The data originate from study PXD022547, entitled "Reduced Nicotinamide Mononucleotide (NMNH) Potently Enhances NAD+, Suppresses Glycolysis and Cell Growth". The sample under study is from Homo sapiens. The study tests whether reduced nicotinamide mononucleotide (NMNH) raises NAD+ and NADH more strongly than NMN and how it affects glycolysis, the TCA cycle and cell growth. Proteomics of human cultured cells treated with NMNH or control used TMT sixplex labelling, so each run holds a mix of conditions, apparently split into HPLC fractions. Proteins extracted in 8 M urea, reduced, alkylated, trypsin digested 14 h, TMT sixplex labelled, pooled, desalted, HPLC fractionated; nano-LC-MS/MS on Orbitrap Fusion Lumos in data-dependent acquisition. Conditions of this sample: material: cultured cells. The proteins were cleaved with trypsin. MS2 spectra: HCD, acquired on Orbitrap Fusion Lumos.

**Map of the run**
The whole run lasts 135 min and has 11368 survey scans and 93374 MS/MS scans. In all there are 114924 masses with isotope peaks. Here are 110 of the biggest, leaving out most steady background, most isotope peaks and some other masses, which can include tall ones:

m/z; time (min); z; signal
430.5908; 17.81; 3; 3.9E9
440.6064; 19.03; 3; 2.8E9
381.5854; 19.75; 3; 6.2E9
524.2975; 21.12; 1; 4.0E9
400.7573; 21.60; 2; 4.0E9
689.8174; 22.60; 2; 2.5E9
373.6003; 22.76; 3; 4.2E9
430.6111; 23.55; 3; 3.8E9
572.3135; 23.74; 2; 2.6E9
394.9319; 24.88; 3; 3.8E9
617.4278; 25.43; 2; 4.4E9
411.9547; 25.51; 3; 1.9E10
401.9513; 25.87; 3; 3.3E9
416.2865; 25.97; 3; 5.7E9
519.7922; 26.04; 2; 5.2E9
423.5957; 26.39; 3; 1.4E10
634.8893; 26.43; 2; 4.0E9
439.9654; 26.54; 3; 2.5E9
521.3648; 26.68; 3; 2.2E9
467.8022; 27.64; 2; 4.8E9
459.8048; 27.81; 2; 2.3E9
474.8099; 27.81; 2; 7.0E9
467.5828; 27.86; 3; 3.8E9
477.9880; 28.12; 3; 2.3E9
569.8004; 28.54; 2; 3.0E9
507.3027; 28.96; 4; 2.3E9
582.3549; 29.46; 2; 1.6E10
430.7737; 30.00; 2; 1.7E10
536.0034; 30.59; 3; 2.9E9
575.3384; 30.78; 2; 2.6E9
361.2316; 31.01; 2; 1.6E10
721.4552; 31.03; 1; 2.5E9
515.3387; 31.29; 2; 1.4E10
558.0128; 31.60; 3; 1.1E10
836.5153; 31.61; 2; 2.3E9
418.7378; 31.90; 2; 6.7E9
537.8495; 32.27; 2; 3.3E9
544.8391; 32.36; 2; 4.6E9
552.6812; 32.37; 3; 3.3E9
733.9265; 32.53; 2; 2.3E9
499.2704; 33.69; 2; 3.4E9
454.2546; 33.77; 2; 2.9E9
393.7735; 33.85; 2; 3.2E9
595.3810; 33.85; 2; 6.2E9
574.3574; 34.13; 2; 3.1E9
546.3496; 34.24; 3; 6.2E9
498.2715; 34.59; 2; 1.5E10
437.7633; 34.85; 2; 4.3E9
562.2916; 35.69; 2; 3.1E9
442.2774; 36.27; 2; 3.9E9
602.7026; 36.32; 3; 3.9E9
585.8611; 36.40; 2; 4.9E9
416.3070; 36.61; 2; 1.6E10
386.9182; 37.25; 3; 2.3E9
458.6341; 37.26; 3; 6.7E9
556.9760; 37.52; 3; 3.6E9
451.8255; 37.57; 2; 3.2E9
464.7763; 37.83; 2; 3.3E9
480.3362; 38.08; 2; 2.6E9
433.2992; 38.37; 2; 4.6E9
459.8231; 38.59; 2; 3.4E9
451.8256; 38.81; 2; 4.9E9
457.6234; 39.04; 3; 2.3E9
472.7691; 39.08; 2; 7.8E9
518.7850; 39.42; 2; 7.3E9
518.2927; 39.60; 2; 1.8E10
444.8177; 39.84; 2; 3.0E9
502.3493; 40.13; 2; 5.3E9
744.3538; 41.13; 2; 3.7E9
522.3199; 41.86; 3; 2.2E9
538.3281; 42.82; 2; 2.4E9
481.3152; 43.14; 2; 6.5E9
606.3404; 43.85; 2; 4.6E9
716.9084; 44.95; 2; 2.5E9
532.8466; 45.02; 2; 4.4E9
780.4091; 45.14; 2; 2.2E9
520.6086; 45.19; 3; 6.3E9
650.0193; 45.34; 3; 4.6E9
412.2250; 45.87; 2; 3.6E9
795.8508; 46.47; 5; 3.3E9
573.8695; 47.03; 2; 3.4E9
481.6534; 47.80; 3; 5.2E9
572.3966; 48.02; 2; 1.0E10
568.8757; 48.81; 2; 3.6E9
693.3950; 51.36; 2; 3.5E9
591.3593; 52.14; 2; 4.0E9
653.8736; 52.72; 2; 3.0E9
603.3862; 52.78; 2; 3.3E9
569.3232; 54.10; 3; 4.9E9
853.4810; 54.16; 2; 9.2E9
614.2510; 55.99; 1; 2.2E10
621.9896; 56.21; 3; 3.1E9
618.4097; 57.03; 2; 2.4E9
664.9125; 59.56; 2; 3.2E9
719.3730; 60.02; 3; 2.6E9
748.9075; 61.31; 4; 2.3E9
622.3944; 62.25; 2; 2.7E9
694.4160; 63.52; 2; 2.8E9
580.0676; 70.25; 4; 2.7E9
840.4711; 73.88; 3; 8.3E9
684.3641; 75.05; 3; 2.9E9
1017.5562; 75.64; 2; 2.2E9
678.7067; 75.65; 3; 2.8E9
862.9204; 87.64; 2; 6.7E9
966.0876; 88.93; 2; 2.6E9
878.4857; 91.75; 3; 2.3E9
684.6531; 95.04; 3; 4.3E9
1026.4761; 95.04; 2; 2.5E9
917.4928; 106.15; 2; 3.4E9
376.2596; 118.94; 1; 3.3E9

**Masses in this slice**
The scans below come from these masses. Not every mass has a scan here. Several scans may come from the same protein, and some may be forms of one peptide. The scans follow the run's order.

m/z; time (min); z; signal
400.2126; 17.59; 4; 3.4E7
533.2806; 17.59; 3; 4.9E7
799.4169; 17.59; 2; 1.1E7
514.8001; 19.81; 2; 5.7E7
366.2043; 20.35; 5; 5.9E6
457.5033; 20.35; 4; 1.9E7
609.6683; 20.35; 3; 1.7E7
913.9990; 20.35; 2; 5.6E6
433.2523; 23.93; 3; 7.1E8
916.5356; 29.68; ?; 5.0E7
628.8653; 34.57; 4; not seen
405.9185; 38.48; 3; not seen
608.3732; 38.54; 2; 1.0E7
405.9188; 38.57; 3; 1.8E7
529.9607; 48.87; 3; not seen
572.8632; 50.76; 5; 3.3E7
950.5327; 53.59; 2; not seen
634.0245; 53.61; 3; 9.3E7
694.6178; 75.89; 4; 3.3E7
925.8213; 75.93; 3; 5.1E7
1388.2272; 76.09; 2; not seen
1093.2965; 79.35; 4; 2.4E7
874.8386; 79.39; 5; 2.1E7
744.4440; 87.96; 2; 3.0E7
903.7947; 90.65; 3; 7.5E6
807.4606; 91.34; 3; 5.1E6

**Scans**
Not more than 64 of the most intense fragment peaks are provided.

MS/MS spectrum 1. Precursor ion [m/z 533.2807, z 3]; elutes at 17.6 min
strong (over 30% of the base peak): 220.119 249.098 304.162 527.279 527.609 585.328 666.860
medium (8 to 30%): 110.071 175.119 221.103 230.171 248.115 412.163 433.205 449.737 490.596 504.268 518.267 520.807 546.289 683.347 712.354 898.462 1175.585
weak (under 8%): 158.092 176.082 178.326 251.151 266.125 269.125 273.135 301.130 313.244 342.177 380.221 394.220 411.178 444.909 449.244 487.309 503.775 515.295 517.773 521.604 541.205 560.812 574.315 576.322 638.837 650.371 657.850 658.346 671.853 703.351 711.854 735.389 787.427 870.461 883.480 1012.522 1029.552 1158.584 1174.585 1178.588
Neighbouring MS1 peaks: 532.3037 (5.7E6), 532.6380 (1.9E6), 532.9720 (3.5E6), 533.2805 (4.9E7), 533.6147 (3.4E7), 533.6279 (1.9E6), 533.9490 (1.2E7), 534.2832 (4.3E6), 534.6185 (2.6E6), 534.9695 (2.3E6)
Ions assigned: 175.119: y1, 304.162: y2, 433.205: y3, 546.289: y4, 683.347: y5, 342.177: y5^2, 520.807: y6^2, 585.328: y7^2, 666.860: y8^2, 444.909: y8^3, 735.389: y9^2, 490.596: y9^3, 266.125: b2, 158.092: y1-NH3, 576.322: y7-H2O^2, 657.850: y8-H2O^2, 658.346: y8-NH3^2, 248.115: b2-H2O, 249.098: b2-NH3, 411.178: b3-H2O, 412.163: b3-NH3, 541.205: b4-NH3, 898.462: b5-NH3, 449.244: b5-H2O^2, 449.737: b5-NH3^2, 517.773: b6-H2O^2, 518.267: b6-NH3^2, 574.315: b7-H2O^2, 638.837: b8-H2O^2, 703.351: b9-H2O^2, 527.279: precursor-H2O^3, 527.609: precursor-NH3^3, 251.151: internal HL, 273.135: internal HY-CO, 301.130: internal HY, 487.309: internal EK(+229.16), 650.371: internal YEK(+229.16), 787.427: internal HYEK(+229.16), 110.071: imm. H, 230.171: whole tag
Best candidate: QHYEK(+229.16)HLEER
Conf.: 99%
Source protein: Ensconsin (MAP7, Q14244)

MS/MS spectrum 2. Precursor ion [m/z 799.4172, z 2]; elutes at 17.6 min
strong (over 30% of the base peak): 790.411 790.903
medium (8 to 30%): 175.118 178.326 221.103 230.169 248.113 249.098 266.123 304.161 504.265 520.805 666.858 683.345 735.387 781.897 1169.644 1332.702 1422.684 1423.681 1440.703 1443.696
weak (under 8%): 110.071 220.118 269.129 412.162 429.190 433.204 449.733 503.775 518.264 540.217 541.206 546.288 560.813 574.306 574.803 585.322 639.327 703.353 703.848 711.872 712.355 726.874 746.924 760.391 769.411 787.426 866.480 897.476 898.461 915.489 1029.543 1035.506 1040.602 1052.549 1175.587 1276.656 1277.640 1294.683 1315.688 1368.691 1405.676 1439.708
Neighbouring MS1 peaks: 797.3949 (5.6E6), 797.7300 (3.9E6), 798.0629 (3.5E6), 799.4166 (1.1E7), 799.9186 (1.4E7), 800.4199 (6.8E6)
Same neutral mass as scan 1, at another charge and at about the same time. Shared peaks include that scan's y2, y3, y4, y5, y6^2, y7^2, y8^2 and y9^2.
Ions assigned: 175.118: y1, 304.161: y2, 433.204: y3, 546.288: y4, 683.345: y5, 1040.602: y6, 520.805: y6^2, 1169.644: y7, 585.322: y7^2, 1332.702: y8, 666.858: y8^2, 735.387: y9^2, 266.123: b2, 429.190: b3, 915.489: b5, 1052.549: b6, 1294.683: b8, 712.355: b9^2, 1315.688: y8-NH3, 726.874: y9-NH3^2, 248.113: b2-H2O, 249.098: b2-NH3, 412.162: b3-NH3, 540.217: b4-H2O, 541.206: b4-NH3, 897.476: b5-H2O, 898.461: b5-NH3, 449.733: b5-NH3^2, 1035.506: b6-NH3, 518.264: b6-NH3^2, 574.306: b7-H2O^2, 574.803: b7-NH3^2, 1276.656: b8-H2O, 1277.640: b8-NH3, 639.327: b8-NH3^2, 703.353: b9-H2O^2, 703.848: b9-NH3^2, 790.411: precursor-H2O^2, 790.903: precursor-NH3^2, 787.426: internal HYEK(+229.16), 110.071: imm. H, 230.169: whole tag
Best candidate: QHYEK(+229.16)HLEER
Conf.: 99%
Source protein: Ensconsin (MAP7, Q14244)

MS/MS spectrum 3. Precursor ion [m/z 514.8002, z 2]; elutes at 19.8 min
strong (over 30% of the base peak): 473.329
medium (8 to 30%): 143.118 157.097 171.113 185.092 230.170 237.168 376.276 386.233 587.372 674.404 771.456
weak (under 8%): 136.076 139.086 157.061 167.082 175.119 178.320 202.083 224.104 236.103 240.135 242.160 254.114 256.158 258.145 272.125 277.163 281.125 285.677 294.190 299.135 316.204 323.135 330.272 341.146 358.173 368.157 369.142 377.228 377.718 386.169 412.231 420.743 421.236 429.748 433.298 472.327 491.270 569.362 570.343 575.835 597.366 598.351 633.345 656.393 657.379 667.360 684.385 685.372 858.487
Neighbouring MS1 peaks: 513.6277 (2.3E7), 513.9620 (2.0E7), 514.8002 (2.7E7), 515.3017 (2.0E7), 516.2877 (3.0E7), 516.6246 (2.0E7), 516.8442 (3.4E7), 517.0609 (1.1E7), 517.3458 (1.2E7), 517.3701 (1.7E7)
Ions assigned: 376.276: y1, 473.329: y2, 587.372: y3, 674.404: y4, 771.456: y5, 386.233: y5^2, 858.487: y6, 429.748: y6^2, 171.113: b2, 258.145: b3, 569.362: y3-H2O, 570.343: y3-NH3, 656.393: y4-H2O, 657.379: y4-NH3, 377.228: y5-H2O^2, 377.718: y5-NH3^2, 420.743: y6-H2O^2, 421.236: y6-NH3^2, 240.135: b3-H2O, 143.118: a2, 157.097: internal SP-CO, 167.082: internal SP-H2O, 185.092: internal SP, 202.083: internal SN, 254.114: internal SPS-H2O, 272.125: internal SPS, 281.125: internal PSN-H2O, 299.135: internal PSN, 386.169: internal SPSN, 230.170: whole tag
Best candidate: AVSPSNPK(+229.16)
Conf.: 99%
Source protein: Ensconsin (MAP7, Q14244)

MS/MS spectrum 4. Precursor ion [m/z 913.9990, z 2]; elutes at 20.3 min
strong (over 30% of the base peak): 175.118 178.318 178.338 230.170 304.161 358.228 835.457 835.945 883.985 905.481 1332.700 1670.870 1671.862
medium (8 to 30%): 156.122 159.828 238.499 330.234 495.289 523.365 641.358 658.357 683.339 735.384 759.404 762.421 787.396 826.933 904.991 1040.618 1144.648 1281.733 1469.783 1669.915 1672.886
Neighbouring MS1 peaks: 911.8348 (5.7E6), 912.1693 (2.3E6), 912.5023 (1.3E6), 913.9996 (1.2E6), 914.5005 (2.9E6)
Compared with scan 1, this peptide measures about 229.16 Da heavier. Recurring here: that scan's y1, y2, y5 and y9^2. Moved by the same mass: scan 1's b2 to 495.289.
Ions assigned: 175.118: y1, 304.161: y2, 683.339: y5, 1040.618: y6, 1332.700: y8, 1469.783: y9, 735.384: y9^2, 358.228: b1, 495.289: b2, 658.357: b3, 787.396: b4, 1144.648: b5, 1281.733: b6, 641.358: b6^2, 762.421: b8^2, 826.933: b9^2, 330.234: a1, 904.991: precursor-H2O^2, 905.481: precursor-NH3^2, 230.170: whole tag
Best candidate: (+229.16)-QHYEK(+229.16)HLEER
Conf.: 99%
Source protein: Ensconsin (MAP7, Q14244)

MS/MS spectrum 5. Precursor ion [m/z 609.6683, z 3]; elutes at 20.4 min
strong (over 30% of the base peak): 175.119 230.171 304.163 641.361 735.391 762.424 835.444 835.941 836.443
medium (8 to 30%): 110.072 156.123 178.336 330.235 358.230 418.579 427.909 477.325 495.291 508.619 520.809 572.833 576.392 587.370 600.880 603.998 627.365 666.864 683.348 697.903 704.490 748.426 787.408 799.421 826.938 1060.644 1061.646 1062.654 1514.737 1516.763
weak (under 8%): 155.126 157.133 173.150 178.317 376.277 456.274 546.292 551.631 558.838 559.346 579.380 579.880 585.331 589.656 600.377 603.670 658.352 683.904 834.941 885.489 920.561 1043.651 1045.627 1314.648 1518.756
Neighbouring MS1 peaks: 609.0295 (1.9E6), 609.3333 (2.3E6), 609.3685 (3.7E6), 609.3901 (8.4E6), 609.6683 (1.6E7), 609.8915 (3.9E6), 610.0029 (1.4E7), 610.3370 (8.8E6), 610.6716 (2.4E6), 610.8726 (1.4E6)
The same neutral mass as scan 4, in a different charge state and at about the same time. The peaks in common include scan 4's b3, b6^2, b8^2, b9^2, y1, y2, y5 and y9^2.
Ions assigned: 175.119: y1, 304.163: y2, 546.292: y4, 683.348: y5, 520.809: y6^2, 585.331: y7^2, 666.864: y8^2, 735.391: y9^2, 358.230: b1, 495.291: b2, 658.352: b3, 572.833: b5^2, 641.361: b6^2, 697.903: b7^2, 762.424: b8^2, 826.938: b9^2, 330.235: a1, 603.670: precursor-H2O^3, 603.998: precursor-NH3^3, 110.072: imm. H, 230.171: whole tag
Best candidate: (+229.16)-QHYEK(+229.16)HLEER
Conf.: 99%
Source protein: Ensconsin (MAP7, Q14244)

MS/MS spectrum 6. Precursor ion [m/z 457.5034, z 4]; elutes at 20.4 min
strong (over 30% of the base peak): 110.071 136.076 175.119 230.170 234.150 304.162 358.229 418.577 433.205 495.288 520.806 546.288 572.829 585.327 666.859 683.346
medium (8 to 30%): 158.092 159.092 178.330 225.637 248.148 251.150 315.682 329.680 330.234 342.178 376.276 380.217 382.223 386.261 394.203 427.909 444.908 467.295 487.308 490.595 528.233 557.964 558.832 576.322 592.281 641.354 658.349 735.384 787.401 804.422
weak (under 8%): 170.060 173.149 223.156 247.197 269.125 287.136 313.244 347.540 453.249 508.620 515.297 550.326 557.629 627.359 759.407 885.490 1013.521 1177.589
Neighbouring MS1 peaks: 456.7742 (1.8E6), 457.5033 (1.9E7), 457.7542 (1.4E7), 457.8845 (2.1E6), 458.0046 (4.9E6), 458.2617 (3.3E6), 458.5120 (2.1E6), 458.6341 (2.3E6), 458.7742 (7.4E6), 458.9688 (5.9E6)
Same neutral mass as scan 4, in a different charge state and at about the same time. Shared peaks include that scan's b2, b3, b4, b6^2, y1, y2, y5 and y9^2.
Ions assigned: 175.119: y1, 304.162: y2, 433.205: y3, 546.288: y4, 683.346: y5, 342.178: y5^2, 520.806: y6^2, 347.540: y6^3, 585.327: y7^2, 666.859: y8^2, 444.908: y8^3, 735.384: y9^2, 490.595: y9^3, 358.229: b1, 495.288: b2, 248.148: b2^2, 658.349: b3, 329.680: b3^2, 787.401: b4, 394.203: b4^2, 572.829: b5^2, 382.223: b5^3, 641.354: b6^2, 427.909: b6^3, 508.620: b8^3, 158.092: y1-NH3, 287.136: y2-NH3, 576.322: y7-H2O^2, 330.234: a1, 467.295: a2, 453.249: precursor-NH3^4, 223.156: internal HL-CO, 251.150: internal HL, 487.308: internal EK(+229.16), 110.071: imm. H, 136.076: imm. Y, 230.170: whole tag
Best candidate: (+229.16)-QHYEK(+229.16)HLEER
Conf.: 99%
Source protein: Ensconsin (MAP7, Q14244)

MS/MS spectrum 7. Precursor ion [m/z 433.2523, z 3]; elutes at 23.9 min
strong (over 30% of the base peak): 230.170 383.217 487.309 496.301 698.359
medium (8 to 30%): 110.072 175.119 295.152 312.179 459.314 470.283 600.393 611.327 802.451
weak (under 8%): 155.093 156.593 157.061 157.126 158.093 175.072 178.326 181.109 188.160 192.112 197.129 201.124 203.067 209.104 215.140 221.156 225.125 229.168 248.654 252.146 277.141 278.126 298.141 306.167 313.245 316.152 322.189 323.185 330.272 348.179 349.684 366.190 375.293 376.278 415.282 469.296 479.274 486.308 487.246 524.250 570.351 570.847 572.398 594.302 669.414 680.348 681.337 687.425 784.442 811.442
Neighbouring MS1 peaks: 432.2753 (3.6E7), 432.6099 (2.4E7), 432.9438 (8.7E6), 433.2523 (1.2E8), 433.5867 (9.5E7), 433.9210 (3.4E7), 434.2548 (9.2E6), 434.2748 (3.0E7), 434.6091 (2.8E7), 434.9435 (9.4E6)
Ions assigned: -
Best candidate: no peptide assigned

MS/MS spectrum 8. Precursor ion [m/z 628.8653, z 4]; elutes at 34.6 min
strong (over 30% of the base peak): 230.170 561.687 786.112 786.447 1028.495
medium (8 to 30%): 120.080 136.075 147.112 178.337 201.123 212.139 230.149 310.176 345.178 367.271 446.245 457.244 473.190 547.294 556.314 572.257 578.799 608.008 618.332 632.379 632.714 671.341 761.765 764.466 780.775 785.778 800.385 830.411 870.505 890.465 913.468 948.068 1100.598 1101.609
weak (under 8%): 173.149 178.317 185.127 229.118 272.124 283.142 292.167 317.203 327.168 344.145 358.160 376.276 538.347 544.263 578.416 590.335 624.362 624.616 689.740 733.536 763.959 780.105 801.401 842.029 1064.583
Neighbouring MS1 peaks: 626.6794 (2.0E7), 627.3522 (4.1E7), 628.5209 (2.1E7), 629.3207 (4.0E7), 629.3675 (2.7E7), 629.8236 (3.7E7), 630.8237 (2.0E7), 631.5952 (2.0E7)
Ions assigned: 376.276: y1, 733.536: y2, 367.271: y2^2, 538.347: y5^2, 842.029: y8^2, 561.687: y8^3, 948.068: y10^2, 632.379: y10^3, 689.740: y12^3, 317.203: b1, 446.245: b2, 547.294: b3, 618.332: b4, 830.411: b6, 890.465: b12^2, 590.335: a4, 624.362: precursor-H2O^4, 624.616: precursor-NH3^4, 136.075: imm. Y, 230.170: whole tag, 632.714: y10^3 isotope
Best candidate: (+229.16)-SETAPDSYK(+229.16)VQDK(+229.16)K(+229.16)
Conf.: 99%
Source protein: Ensconsin (MAP7, Q14244)

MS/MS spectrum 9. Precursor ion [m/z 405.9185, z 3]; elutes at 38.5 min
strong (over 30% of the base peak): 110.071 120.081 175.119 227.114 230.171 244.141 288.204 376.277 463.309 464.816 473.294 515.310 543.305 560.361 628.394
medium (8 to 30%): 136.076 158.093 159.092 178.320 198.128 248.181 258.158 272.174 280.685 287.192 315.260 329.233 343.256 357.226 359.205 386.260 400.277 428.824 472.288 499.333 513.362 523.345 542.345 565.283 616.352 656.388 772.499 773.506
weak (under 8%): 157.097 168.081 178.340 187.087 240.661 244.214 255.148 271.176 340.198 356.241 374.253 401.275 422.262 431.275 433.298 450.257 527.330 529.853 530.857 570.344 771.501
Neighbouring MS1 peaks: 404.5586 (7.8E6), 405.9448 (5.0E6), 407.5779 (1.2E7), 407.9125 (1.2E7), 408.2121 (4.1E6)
Ions assigned: 376.277: y1, 463.309: y2, 560.361: y3, 280.685: y3^2, 244.141: b2, 357.226: b3, 543.305: b4, 656.388: b5, 272.174: y3-NH3^2, 227.114: b2-NH3, 340.198: b3-NH3, 329.233: a3, 515.310: a4, 628.394: a5, 159.092: imm. W, 230.171: whole tag
Best candidate: SRLWLPSK(+229.16)
Conf.: 99%
Source protein: Ensconsin (MAP7, Q14244)

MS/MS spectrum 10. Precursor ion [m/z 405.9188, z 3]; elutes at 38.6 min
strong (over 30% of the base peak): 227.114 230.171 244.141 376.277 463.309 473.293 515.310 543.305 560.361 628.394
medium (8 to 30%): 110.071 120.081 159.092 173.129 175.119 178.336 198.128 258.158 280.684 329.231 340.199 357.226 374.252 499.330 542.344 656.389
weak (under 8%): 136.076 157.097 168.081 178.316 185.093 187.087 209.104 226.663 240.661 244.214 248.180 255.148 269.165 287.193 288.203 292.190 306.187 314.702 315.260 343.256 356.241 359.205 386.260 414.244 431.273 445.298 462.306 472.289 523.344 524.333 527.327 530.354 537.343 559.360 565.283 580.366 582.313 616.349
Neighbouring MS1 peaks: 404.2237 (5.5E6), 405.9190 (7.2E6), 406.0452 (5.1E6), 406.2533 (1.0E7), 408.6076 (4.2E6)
The same precursor as scan 9 and at about the same time. The peaks in common include that scan's b2, b3, b4, b5, y1, y2, y3 and y3^2.
Ions assigned: 376.277: y1, 463.309: y2, 560.361: y3, 280.684: y3^2, 244.141: b2, 357.226: b3, 543.305: b4, 656.389: b5, 445.298: y2-H2O, 227.114: b2-NH3, 340.199: b3-NH3, 329.231: a3, 515.310: a4, 628.394: a5, 157.097: internal PS-CO, 185.093: internal PS, 159.092: imm. W, 230.171: whole tag
Best candidate: SRLWLPSK(+229.16)
Conf.: 99%
Source protein: Ensconsin (MAP7, Q14244)

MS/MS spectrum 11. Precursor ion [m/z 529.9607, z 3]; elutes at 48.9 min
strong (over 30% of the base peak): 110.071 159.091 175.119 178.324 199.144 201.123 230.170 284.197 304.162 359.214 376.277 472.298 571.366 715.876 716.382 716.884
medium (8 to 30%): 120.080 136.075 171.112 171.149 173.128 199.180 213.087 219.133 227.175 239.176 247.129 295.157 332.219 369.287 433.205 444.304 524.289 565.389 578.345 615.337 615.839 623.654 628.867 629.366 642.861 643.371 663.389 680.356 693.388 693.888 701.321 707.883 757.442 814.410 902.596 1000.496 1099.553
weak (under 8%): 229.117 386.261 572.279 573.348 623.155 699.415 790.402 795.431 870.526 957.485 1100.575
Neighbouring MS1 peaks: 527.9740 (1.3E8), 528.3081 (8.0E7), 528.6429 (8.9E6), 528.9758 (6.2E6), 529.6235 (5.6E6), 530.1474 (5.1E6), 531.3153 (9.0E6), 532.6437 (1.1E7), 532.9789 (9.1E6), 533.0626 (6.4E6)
Ions assigned: 175.119: y1, 304.162: y2, 433.205: y3, 295.157: y4^2, 615.337: y9^2, 359.214: b1, 472.298: b2, 571.366: b3, 757.442: b4, 870.526: b5, 578.345: b7^2, 642.861: b8^2, 572.279: y4-NH3, 701.321: y5-NH3, 814.410: y6-NH3, 1000.496: y7-NH3, 1099.553: y8-NH3, 444.304: a2, 524.289: precursor-NH3^3, 159.091: imm. W, 230.170: whole tag, 615.839: y9^2 isotope
Best candidate: (+229.16)-EIVWLEREER
Conf.: 99%
Source protein: Ensconsin (MAP7, Q14244)

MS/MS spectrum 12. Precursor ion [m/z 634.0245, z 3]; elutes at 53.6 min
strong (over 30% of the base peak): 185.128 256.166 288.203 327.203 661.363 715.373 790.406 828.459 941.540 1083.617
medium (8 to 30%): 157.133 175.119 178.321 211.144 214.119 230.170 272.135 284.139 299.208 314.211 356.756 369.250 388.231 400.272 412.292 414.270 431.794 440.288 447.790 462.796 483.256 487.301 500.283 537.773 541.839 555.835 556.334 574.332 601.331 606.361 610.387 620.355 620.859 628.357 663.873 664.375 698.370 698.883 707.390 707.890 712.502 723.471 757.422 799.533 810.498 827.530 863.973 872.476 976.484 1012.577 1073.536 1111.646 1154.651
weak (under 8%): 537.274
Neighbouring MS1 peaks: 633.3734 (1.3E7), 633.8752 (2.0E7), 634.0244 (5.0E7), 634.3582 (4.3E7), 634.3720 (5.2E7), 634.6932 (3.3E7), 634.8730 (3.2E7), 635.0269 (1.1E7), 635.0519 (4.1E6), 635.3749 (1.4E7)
Ions assigned: 175.119: y1, 388.231: y3, 487.301: y4, 574.332: y5, 661.363: y6, 790.406: y7, 976.484: y8, 1073.536: y9, 537.274: y9^2, 314.211: b3^2, 827.530: b5, 414.270: b5^2, 462.796: b6^2, 555.835: b7^2, 620.355: b8^2, 663.873: b9^2, 707.390: b10^2, 272.135: y2-NH3, 610.387: b3-NH3, 723.471: b4-NH3, 810.498: b5-NH3, 799.533: a5, 230.170: whole tag, 537.773: y9^2 isotope, 556.334: b7^2 isotope, 620.859: b8^2 isotope, 664.375: b9^2 isotope, 707.890: b10^2 isotope
Best candidate: (+229.16)-RLQLSPWESSVVNR
Conf.: 99%
Source protein: Ensconsin (MAP7, Q14244)

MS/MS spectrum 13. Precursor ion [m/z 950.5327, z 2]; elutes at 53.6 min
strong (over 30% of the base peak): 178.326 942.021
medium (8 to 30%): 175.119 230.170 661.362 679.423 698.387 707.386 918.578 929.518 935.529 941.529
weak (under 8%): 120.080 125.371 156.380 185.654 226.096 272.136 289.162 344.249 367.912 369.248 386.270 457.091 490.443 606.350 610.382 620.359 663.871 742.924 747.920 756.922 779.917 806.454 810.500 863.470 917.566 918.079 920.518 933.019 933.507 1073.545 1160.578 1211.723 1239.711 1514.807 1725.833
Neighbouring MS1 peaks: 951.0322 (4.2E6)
Same neutral mass as scan 12, in a different charge state and at about the same time. Shared peaks include scan 12's b8^2, b9^2, b10^2, y1, y6 and y9.
Ions assigned: 175.119: y1, 289.162: y2, 661.362: y6, 1073.545: y9, 1160.578: y10, 1514.807: y13, 386.270: b1, 1239.711: b8, 620.359: b8^2, 663.871: b9^2, 707.386: b10^2, 756.922: b11^2, 806.454: b12^2, 863.470: b13^2, 272.136: y2-NH3, 610.382: b3-NH3, 810.500: b5-NH3, 698.387: b10-H2O^2, 747.920: b11-H2O^2, 941.529: precursor-H2O^2, 942.021: precursor-NH3^2, 230.170: whole tag
Best candidate: (+229.16)-RLQLSPWESSVVNR
Conf.: 99%
Source protein: Ensconsin (MAP7, Q14244)

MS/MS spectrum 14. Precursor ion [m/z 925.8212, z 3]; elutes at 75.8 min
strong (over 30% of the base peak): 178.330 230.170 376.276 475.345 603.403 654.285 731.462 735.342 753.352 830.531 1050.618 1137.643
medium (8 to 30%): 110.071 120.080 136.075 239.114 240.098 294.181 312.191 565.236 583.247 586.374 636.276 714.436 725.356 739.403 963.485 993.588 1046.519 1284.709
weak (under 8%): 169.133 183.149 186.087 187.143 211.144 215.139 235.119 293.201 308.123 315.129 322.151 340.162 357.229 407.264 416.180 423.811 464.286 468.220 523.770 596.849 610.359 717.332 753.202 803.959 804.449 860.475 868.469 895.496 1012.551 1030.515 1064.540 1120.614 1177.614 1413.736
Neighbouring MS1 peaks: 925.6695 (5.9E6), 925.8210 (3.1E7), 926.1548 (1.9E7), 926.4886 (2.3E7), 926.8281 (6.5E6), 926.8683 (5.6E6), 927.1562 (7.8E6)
Ions assigned: 376.276: y1, 475.345: y2, 603.403: y3, 731.462: y4, 830.531: y5, 993.588: y6, 1050.618: y7, 1137.643: y8, 1284.709: y9, 239.114: b2, 340.162: b3, 468.220: b4, 583.247: b5, 654.285: b6, 753.352: b7, 963.485: b9, 1064.540: b10, 1177.614: b11, 586.374: y3-NH3, 714.436: y4-NH3, 1120.614: y8-NH3, 322.151: b3-H2O, 565.236: b5-H2O, 636.276: b6-H2O, 735.342: b7-H2O, 1046.519: b10-H2O, 523.770: b10-H2O^2, 725.356: a7, 183.149: internal PL-CO, 186.087: internal GQ, 187.143: internal LT-CO, 211.144: internal PL, 215.139: internal LT, 294.181: internal PLT-H2O, 308.123: internal SGY, 312.191: internal PLT, 315.129: internal QDA, 416.180: internal TQDA, 610.359: internal PLTLGQ, 110.071: imm. H, 120.080: imm. F, 136.075: imm. Y, 230.170: whole tag
Best candidate: THTQDAVPLTLGQEFSGYVQQVK(+229.16)
Conf.: 99%
Source protein: Fumarate hydratase, mitochondrial (FH, P07954)

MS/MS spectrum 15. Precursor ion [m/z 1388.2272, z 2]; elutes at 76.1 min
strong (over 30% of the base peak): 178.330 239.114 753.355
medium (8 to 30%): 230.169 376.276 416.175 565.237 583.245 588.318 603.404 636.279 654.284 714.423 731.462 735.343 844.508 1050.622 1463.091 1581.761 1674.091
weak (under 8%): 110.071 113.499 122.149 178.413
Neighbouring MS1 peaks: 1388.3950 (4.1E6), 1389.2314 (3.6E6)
Same neutral mass as scan 14, in a different charge state and at about the same time. Recurring here: that scan's b2, b5, b6, b7, y1, y3, y4 and y7.
Ions assigned: 376.276: y1, 603.404: y3, 731.462: y4, 1050.622: y7, 239.114: b2, 583.245: b5, 654.284: b6, 753.355: b7, 565.237: b5-H2O, 636.279: b6-H2O, 735.343: b7-H2O, 416.175: internal TQDA, 110.071: imm. H, 230.169: whole tag
Best candidate: THTQDAVPLTLGQEFSGYVQQVK(+229.16)
Conf.: 90%
Source protein: Fumarate hydratase, mitochondrial (FH, P07954)

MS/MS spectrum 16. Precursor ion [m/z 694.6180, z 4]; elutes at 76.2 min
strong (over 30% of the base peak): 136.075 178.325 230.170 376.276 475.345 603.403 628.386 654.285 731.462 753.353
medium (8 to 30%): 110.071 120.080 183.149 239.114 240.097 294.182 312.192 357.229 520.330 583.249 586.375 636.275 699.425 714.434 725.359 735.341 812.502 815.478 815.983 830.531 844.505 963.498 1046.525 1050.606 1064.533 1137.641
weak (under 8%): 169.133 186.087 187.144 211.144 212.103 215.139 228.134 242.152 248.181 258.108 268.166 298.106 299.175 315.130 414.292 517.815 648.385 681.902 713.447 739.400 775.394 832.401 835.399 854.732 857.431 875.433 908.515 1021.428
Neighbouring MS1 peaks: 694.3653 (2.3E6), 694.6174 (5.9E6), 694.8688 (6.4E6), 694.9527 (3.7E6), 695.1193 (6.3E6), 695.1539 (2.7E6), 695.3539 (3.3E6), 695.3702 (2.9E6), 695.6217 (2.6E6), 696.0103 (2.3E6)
The same neutral mass as scan 14, at another charge and at about the same time. Recurring here: that scan's b10, y1, y2, y3, y4, y5, y7 and y8.
Ions assigned: 376.276: y1, 475.345: y2, 603.403: y3, 731.462: y4, 830.531: y5, 1050.606: y7, 1137.641: y8, 239.114: b2, 583.249: b5, 654.285: b6, 753.353: b7, 963.498: b9, 1064.533: b10, 586.375: y3-NH3, 713.447: y4-H2O, 714.434: y4-NH3, 636.275: b6-H2O, 735.341: b7-H2O, 832.401: b8-H2O, 1046.525: b10-H2O, 725.359: a7, 183.149: internal PL-CO, 186.087: internal GQ, 187.144: internal LT-CO, 211.144: internal PL, 215.139: internal LT, 228.134: internal VQ, 240.097: internal QE-H2O, 258.108: internal QE, 268.166: internal AVP, 294.182: internal PLT-H2O, 312.192: internal PLT, 315.130: internal QDA, 110.071: imm. H, 120.080: imm. F, 136.075: imm. Y, 230.170: whole tag
Best candidate: THTQDAVPLTLGQEFSGYVQQVK(+229.16)
Conf.: 99%
Source protein: Fumarate hydratase, mitochondrial (FH, P07954)

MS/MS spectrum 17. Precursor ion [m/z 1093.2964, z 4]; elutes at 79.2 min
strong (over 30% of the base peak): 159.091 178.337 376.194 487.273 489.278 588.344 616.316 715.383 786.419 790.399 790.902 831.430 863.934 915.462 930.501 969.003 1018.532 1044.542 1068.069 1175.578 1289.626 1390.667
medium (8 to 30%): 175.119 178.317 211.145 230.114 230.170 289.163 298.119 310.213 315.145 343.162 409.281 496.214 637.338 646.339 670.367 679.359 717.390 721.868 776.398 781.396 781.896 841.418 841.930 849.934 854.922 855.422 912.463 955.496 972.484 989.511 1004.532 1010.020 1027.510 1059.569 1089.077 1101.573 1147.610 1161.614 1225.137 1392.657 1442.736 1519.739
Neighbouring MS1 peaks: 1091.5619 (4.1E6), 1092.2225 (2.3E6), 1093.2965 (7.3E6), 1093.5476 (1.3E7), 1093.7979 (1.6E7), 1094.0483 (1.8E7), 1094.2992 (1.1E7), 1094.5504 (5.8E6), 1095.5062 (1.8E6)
Ions assigned: 175.119: y1, 289.163: y2, 376.194: y3, 489.278: y4, 588.344: y5, 717.390: y6, 831.430: y7, 930.501: y8, 1044.542: y9, 1175.578: y10, 1289.626: y11, 1390.667: y12, 1442.736: b12, 721.868: b12^2, 790.399: b13^2, 863.934: b14^2, 912.463: b15^2, 969.003: b16^2, 646.339: b16^3, 1018.532: b17^2, 679.359: b17^3, 1068.069: b18^2, 1225.137: b20^2, 1027.510: y9-NH3, 781.396: b13-H2O^2, 854.922: b14-H2O^2, 855.422: b14-NH3^2, 1010.020: b17-NH3^2, 230.114: a3, 211.145: internal PL, 310.213: internal PLV, 315.145: internal WQ, 343.162: internal LND, 409.281: internal PLVV, 159.091: imm. W, 230.170: whole tag, 781.896: b13-H2O^2 isotope, 790.902: b13^2 isotope
Best candidate: AADEVAEGK(+229.16)LNDHFPLVVWQTGSGTQTNMNVNEVISNR
Conf.: 99%
Source protein: Fumarate hydratase, mitochondrial (FH, P07954)

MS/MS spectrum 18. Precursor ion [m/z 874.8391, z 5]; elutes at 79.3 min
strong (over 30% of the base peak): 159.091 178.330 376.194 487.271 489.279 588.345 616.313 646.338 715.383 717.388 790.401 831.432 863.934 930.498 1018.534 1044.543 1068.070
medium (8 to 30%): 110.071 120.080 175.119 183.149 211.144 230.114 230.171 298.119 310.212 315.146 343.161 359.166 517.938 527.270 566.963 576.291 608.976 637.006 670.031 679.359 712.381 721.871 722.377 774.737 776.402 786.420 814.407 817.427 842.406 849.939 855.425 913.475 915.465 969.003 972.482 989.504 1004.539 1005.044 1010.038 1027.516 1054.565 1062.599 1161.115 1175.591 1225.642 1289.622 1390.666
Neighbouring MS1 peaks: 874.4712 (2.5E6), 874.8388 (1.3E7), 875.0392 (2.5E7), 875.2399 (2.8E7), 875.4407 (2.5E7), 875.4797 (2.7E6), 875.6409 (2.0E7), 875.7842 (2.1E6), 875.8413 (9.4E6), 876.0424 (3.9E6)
Same neutral mass as scan 17, at another charge and at about the same time. Shared peaks include that scan's y5, y6, y7, y8, y9, y10, y11 and y12.
Ions assigned: 175.119: y1, 376.194: y3, 489.279: y4, 588.345: y5, 717.388: y6, 831.432: y7, 930.498: y8, 1044.543: y9, 1175.591: y10, 1289.622: y11, 1390.666: y12, 721.871: b12^2, 790.401: b13^2, 527.270: b13^3, 863.934: b14^2, 576.291: b14^3, 969.003: b16^2, 646.338: b16^3, 1018.534: b17^2, 679.359: b17^3, 1068.070: b18^2, 712.381: b18^3, 1161.115: b19^2, 359.166: y3-NH3, 814.407: y7-NH3, 913.475: y8-NH3, 1027.516: y9-NH3, 855.425: b14-NH3^2, 230.114: a3, 183.149: internal PL-CO, 211.144: internal PL, 310.212: internal PLV, 315.146: internal WQ, 343.161: internal LND, 110.071: imm. H, 120.080: imm. F, 159.091: imm. W, 230.171: whole tag, 722.377: b12^2 isotope
Best candidate: AADEVAEGK(+229.16)LNDHFPLVVWQTGSGTQTNMNVNEVISNR
Conf.: 90%
Source protein: Fumarate hydratase, mitochondrial (FH, P07954)

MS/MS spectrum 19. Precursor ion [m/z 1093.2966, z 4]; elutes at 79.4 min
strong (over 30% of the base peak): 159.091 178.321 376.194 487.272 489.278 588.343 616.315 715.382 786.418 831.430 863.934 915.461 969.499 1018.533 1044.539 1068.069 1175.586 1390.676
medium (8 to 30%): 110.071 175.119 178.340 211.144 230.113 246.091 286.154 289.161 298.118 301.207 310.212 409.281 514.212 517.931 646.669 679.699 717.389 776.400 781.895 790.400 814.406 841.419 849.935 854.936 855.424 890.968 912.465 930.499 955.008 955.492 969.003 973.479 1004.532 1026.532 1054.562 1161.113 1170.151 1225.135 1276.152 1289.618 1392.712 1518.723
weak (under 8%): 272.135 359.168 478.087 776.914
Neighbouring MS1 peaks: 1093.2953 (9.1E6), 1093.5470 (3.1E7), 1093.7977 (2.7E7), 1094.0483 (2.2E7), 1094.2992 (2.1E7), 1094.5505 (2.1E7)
Same precursor as scan 17 and at about the same time. Recurring here: scan 17's y5, y6, y7, y8, y9, y10, y11 and y12.
Ions assigned: 175.119: y1, 289.161: y2, 376.194: y3, 489.278: y4, 588.343: y5, 717.389: y6, 831.430: y7, 930.499: y8, 1044.539: y9, 1175.586: y10, 1289.618: y11, 1390.676: y12, 1518.723: y13, 790.400: b13^2, 863.934: b14^2, 912.465: b15^2, 969.003: b16^2, 1018.533: b17^2, 1068.069: b18^2, 1161.113: b19^2, 1225.135: b20^2, 272.135: y2-NH3, 359.168: y3-NH3, 814.406: y7-NH3, 1026.532: y9-H2O, 781.895: b13-NH3^2, 854.936: b14-H2O^2, 855.424: b14-NH3^2, 230.113: a3, 211.144: internal PL, 246.091: internal NM, 286.154: internal VW, 310.212: internal PLV, 409.281: internal PLVV, 110.071: imm. H, 159.091: imm. W, 969.499: b16^2 isotope
Best candidate: AADEVAEGK(+229.16)LNDHFPLVVWQTGSGTQTNMNVNEVISNR
Conf.: 99%
Source protein: Fumarate hydratase, mitochondrial (FH, P07954)

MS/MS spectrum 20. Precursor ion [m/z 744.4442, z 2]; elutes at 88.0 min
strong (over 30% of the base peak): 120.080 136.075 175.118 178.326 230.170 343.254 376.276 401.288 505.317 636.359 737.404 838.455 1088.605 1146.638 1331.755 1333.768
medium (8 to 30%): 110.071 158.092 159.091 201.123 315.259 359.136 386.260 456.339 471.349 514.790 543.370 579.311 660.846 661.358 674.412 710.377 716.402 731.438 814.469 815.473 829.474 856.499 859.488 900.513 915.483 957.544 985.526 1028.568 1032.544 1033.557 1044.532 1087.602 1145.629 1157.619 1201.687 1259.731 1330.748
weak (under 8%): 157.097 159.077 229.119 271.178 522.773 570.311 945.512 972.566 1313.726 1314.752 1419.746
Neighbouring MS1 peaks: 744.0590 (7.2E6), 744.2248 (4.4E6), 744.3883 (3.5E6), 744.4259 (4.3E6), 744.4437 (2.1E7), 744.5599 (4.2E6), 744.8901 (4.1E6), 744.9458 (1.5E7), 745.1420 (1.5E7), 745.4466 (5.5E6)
Ions assigned: 175.118: y1, 401.288: y3, 814.469: y7, 945.512: y8, 1032.544: y9, 1145.629: y10, 343.254: b1, 456.339: b2, 543.370: b3, 674.412: b4, 731.438: b5, 859.488: b6, 972.566: b7, 1087.602: b8, 158.092: y1-NH3, 271.178: y2-NH3, 315.259: a1, 230.170: whole tag
Best candidate: (+229.16)-LLSMGQLDLLR
Conf.: 99%
Source protein: DNA-directed RNA polymerase III subunit RPC6 (POLR3F, Q9H1D9)

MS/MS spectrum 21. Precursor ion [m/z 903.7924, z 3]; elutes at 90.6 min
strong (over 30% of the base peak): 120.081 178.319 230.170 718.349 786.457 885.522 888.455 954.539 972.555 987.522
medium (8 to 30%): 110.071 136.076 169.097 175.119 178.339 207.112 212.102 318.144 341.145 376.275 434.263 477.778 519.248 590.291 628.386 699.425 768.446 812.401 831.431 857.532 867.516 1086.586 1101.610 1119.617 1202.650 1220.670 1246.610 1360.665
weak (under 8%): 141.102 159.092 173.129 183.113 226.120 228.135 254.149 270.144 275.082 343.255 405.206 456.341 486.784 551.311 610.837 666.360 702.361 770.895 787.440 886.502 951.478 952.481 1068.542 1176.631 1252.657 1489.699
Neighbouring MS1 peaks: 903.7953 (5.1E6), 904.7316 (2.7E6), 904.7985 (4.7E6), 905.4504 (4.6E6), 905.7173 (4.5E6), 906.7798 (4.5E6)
Ions assigned: 175.119: y1, 405.206: y3, 519.248: y4, 590.291: y5, 718.349: y6, 831.431: y7, 888.455: y8, 987.522: y9, 1086.586: y10, 1246.610: y11, 1360.665: y12, 1489.699: y13, 343.255: b1, 456.341: b2, 628.386: b4, 699.425: b5, 786.457: b6, 885.522: b7, 972.555: b8, 1119.617: b9, 1220.670: b10, 768.446: b6-H2O, 867.516: b7-H2O, 954.539: b8-H2O, 1101.610: b9-H2O, 1202.650: b10-H2O, 857.532: a7, 275.082: internal NC(+57.02), 120.081: imm. F, 230.170: whole tag
Best candidate: (+229.16)-LLGDASVSFTENC(+57.02)VVGIQANTER
Conf.: 99%
Source protein: Fumarate hydratase, mitochondrial (FH, P07954)

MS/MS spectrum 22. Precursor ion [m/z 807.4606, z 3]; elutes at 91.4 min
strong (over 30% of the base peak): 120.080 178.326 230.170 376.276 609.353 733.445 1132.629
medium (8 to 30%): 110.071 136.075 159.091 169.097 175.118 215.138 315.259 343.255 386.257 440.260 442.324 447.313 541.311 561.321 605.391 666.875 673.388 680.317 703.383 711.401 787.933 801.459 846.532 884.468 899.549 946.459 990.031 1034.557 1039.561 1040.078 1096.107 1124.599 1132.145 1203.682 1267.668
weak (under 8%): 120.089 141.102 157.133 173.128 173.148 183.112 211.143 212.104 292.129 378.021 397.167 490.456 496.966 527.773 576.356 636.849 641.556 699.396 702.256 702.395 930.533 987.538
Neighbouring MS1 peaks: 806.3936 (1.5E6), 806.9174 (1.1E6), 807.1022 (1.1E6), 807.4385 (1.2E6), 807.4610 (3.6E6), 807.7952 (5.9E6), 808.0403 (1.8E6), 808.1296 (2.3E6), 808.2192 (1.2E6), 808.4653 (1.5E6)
Ions assigned: 175.118: y1, 561.321: y4, 609.353: y9^2, 666.875: y10^2, 787.933: y12^2, 990.031: y15^2, 1039.561: y16^2, 343.255: b1, 442.324: b2, 605.391: b3, 733.445: b4, 846.532: b5, 1203.682: b8, 930.533: b13^2, 315.259: a1, 801.459: precursor-H2O^3, 136.075: imm. Y, 159.091: imm. W, 230.170: whole tag
Best candidate: (+229.16)-LVYQIIEDAGNK(+229.16)GIWSR
Conf.: 99%
Source protein: DNA-directed RNA polymerase III subunit RPC6 (POLR3F, Q9H1D9)

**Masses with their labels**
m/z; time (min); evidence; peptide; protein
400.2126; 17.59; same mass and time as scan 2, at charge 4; QHYEK(+229.16)HLEER; MAP7
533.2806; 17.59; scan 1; QHYEK(+229.16)HLEER; MAP7
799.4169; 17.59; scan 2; QHYEK(+229.16)HLEER; MAP7
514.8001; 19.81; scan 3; AVSPSNPK(+229.16); MAP7
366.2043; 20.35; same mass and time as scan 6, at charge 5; (+229.16)-QHYEK(+229.16)HLEER; MAP7
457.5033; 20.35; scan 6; (+229.16)-QHYEK(+229.16)HLEER; MAP7
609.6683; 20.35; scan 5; (+229.16)-QHYEK(+229.16)HLEER; MAP7
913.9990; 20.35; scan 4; (+229.16)-QHYEK(+229.16)HLEER; MAP7
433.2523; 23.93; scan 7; unassigned; -
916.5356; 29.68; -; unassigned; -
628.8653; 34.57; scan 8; (+229.16)-SETAPDSYK(+229.16)VQDK(+229.16)K(+229.16); MAP7
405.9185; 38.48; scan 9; SRLWLPSK(+229.16); MAP7
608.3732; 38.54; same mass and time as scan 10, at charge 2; SRLWLPSK(+229.16); MAP7
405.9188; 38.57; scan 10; SRLWLPSK(+229.16); MAP7
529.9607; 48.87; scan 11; (+229.16)-EIVWLEREER; MAP7
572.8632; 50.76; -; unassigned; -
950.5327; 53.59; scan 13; (+229.16)-RLQLSPWESSVVNR; MAP7
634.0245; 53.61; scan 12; (+229.16)-RLQLSPWESSVVNR; MAP7
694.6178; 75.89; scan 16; THTQDAVPLTLGQEFSGYVQQVK(+229.16); FH
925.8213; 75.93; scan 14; THTQDAVPLTLGQEFSGYVQQVK(+229.16); FH
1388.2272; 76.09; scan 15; THTQDAVPLTLGQEFSGYVQQVK(+229.16); FH
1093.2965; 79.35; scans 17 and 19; AADEVAEGK(+229.16)LNDHFPLVVWQTGSGTQTNMNVNEVISNR; FH
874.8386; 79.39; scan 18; AADEVAEGK(+229.16)LNDHFPLVVWQTGSGTQTNMNVNEVISNR; FH
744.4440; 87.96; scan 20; (+229.16)-LLSMGQLDLLR; POLR3F
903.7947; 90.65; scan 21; (+229.16)-LLGDASVSFTENC(+57.02)VVGIQANTER; FH
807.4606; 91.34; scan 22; (+229.16)-LVYQIIEDAGNK(+229.16)GIWSR; POLR3F

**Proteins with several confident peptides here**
- Scans 1, 2, 3, 4, 5, 6, 8, 9, 10, 11, 12 and 13: 6 peptides of Ensconsin (MAP7, Q14244). These scans cover residues 20-33, 85-94, 97-106, 215-228, 313-320 and 327-334 of its 749 residues.
- Scans 14, 15, 16, 17, 18, 19 and 21: 3 peptides of Fumarate hydratase, mitochondrial (FH, P07954). These scans cover residues 123-160, 234-256 and 422-444 of its 510 residues.
- Scans 20 and 22: 2 peptides of DNA-directed RNA polymerase III subunit RPC6 (POLR3F, Q9H1D9). These scans cover residues 57-67 and 94-110 of its 316 residues.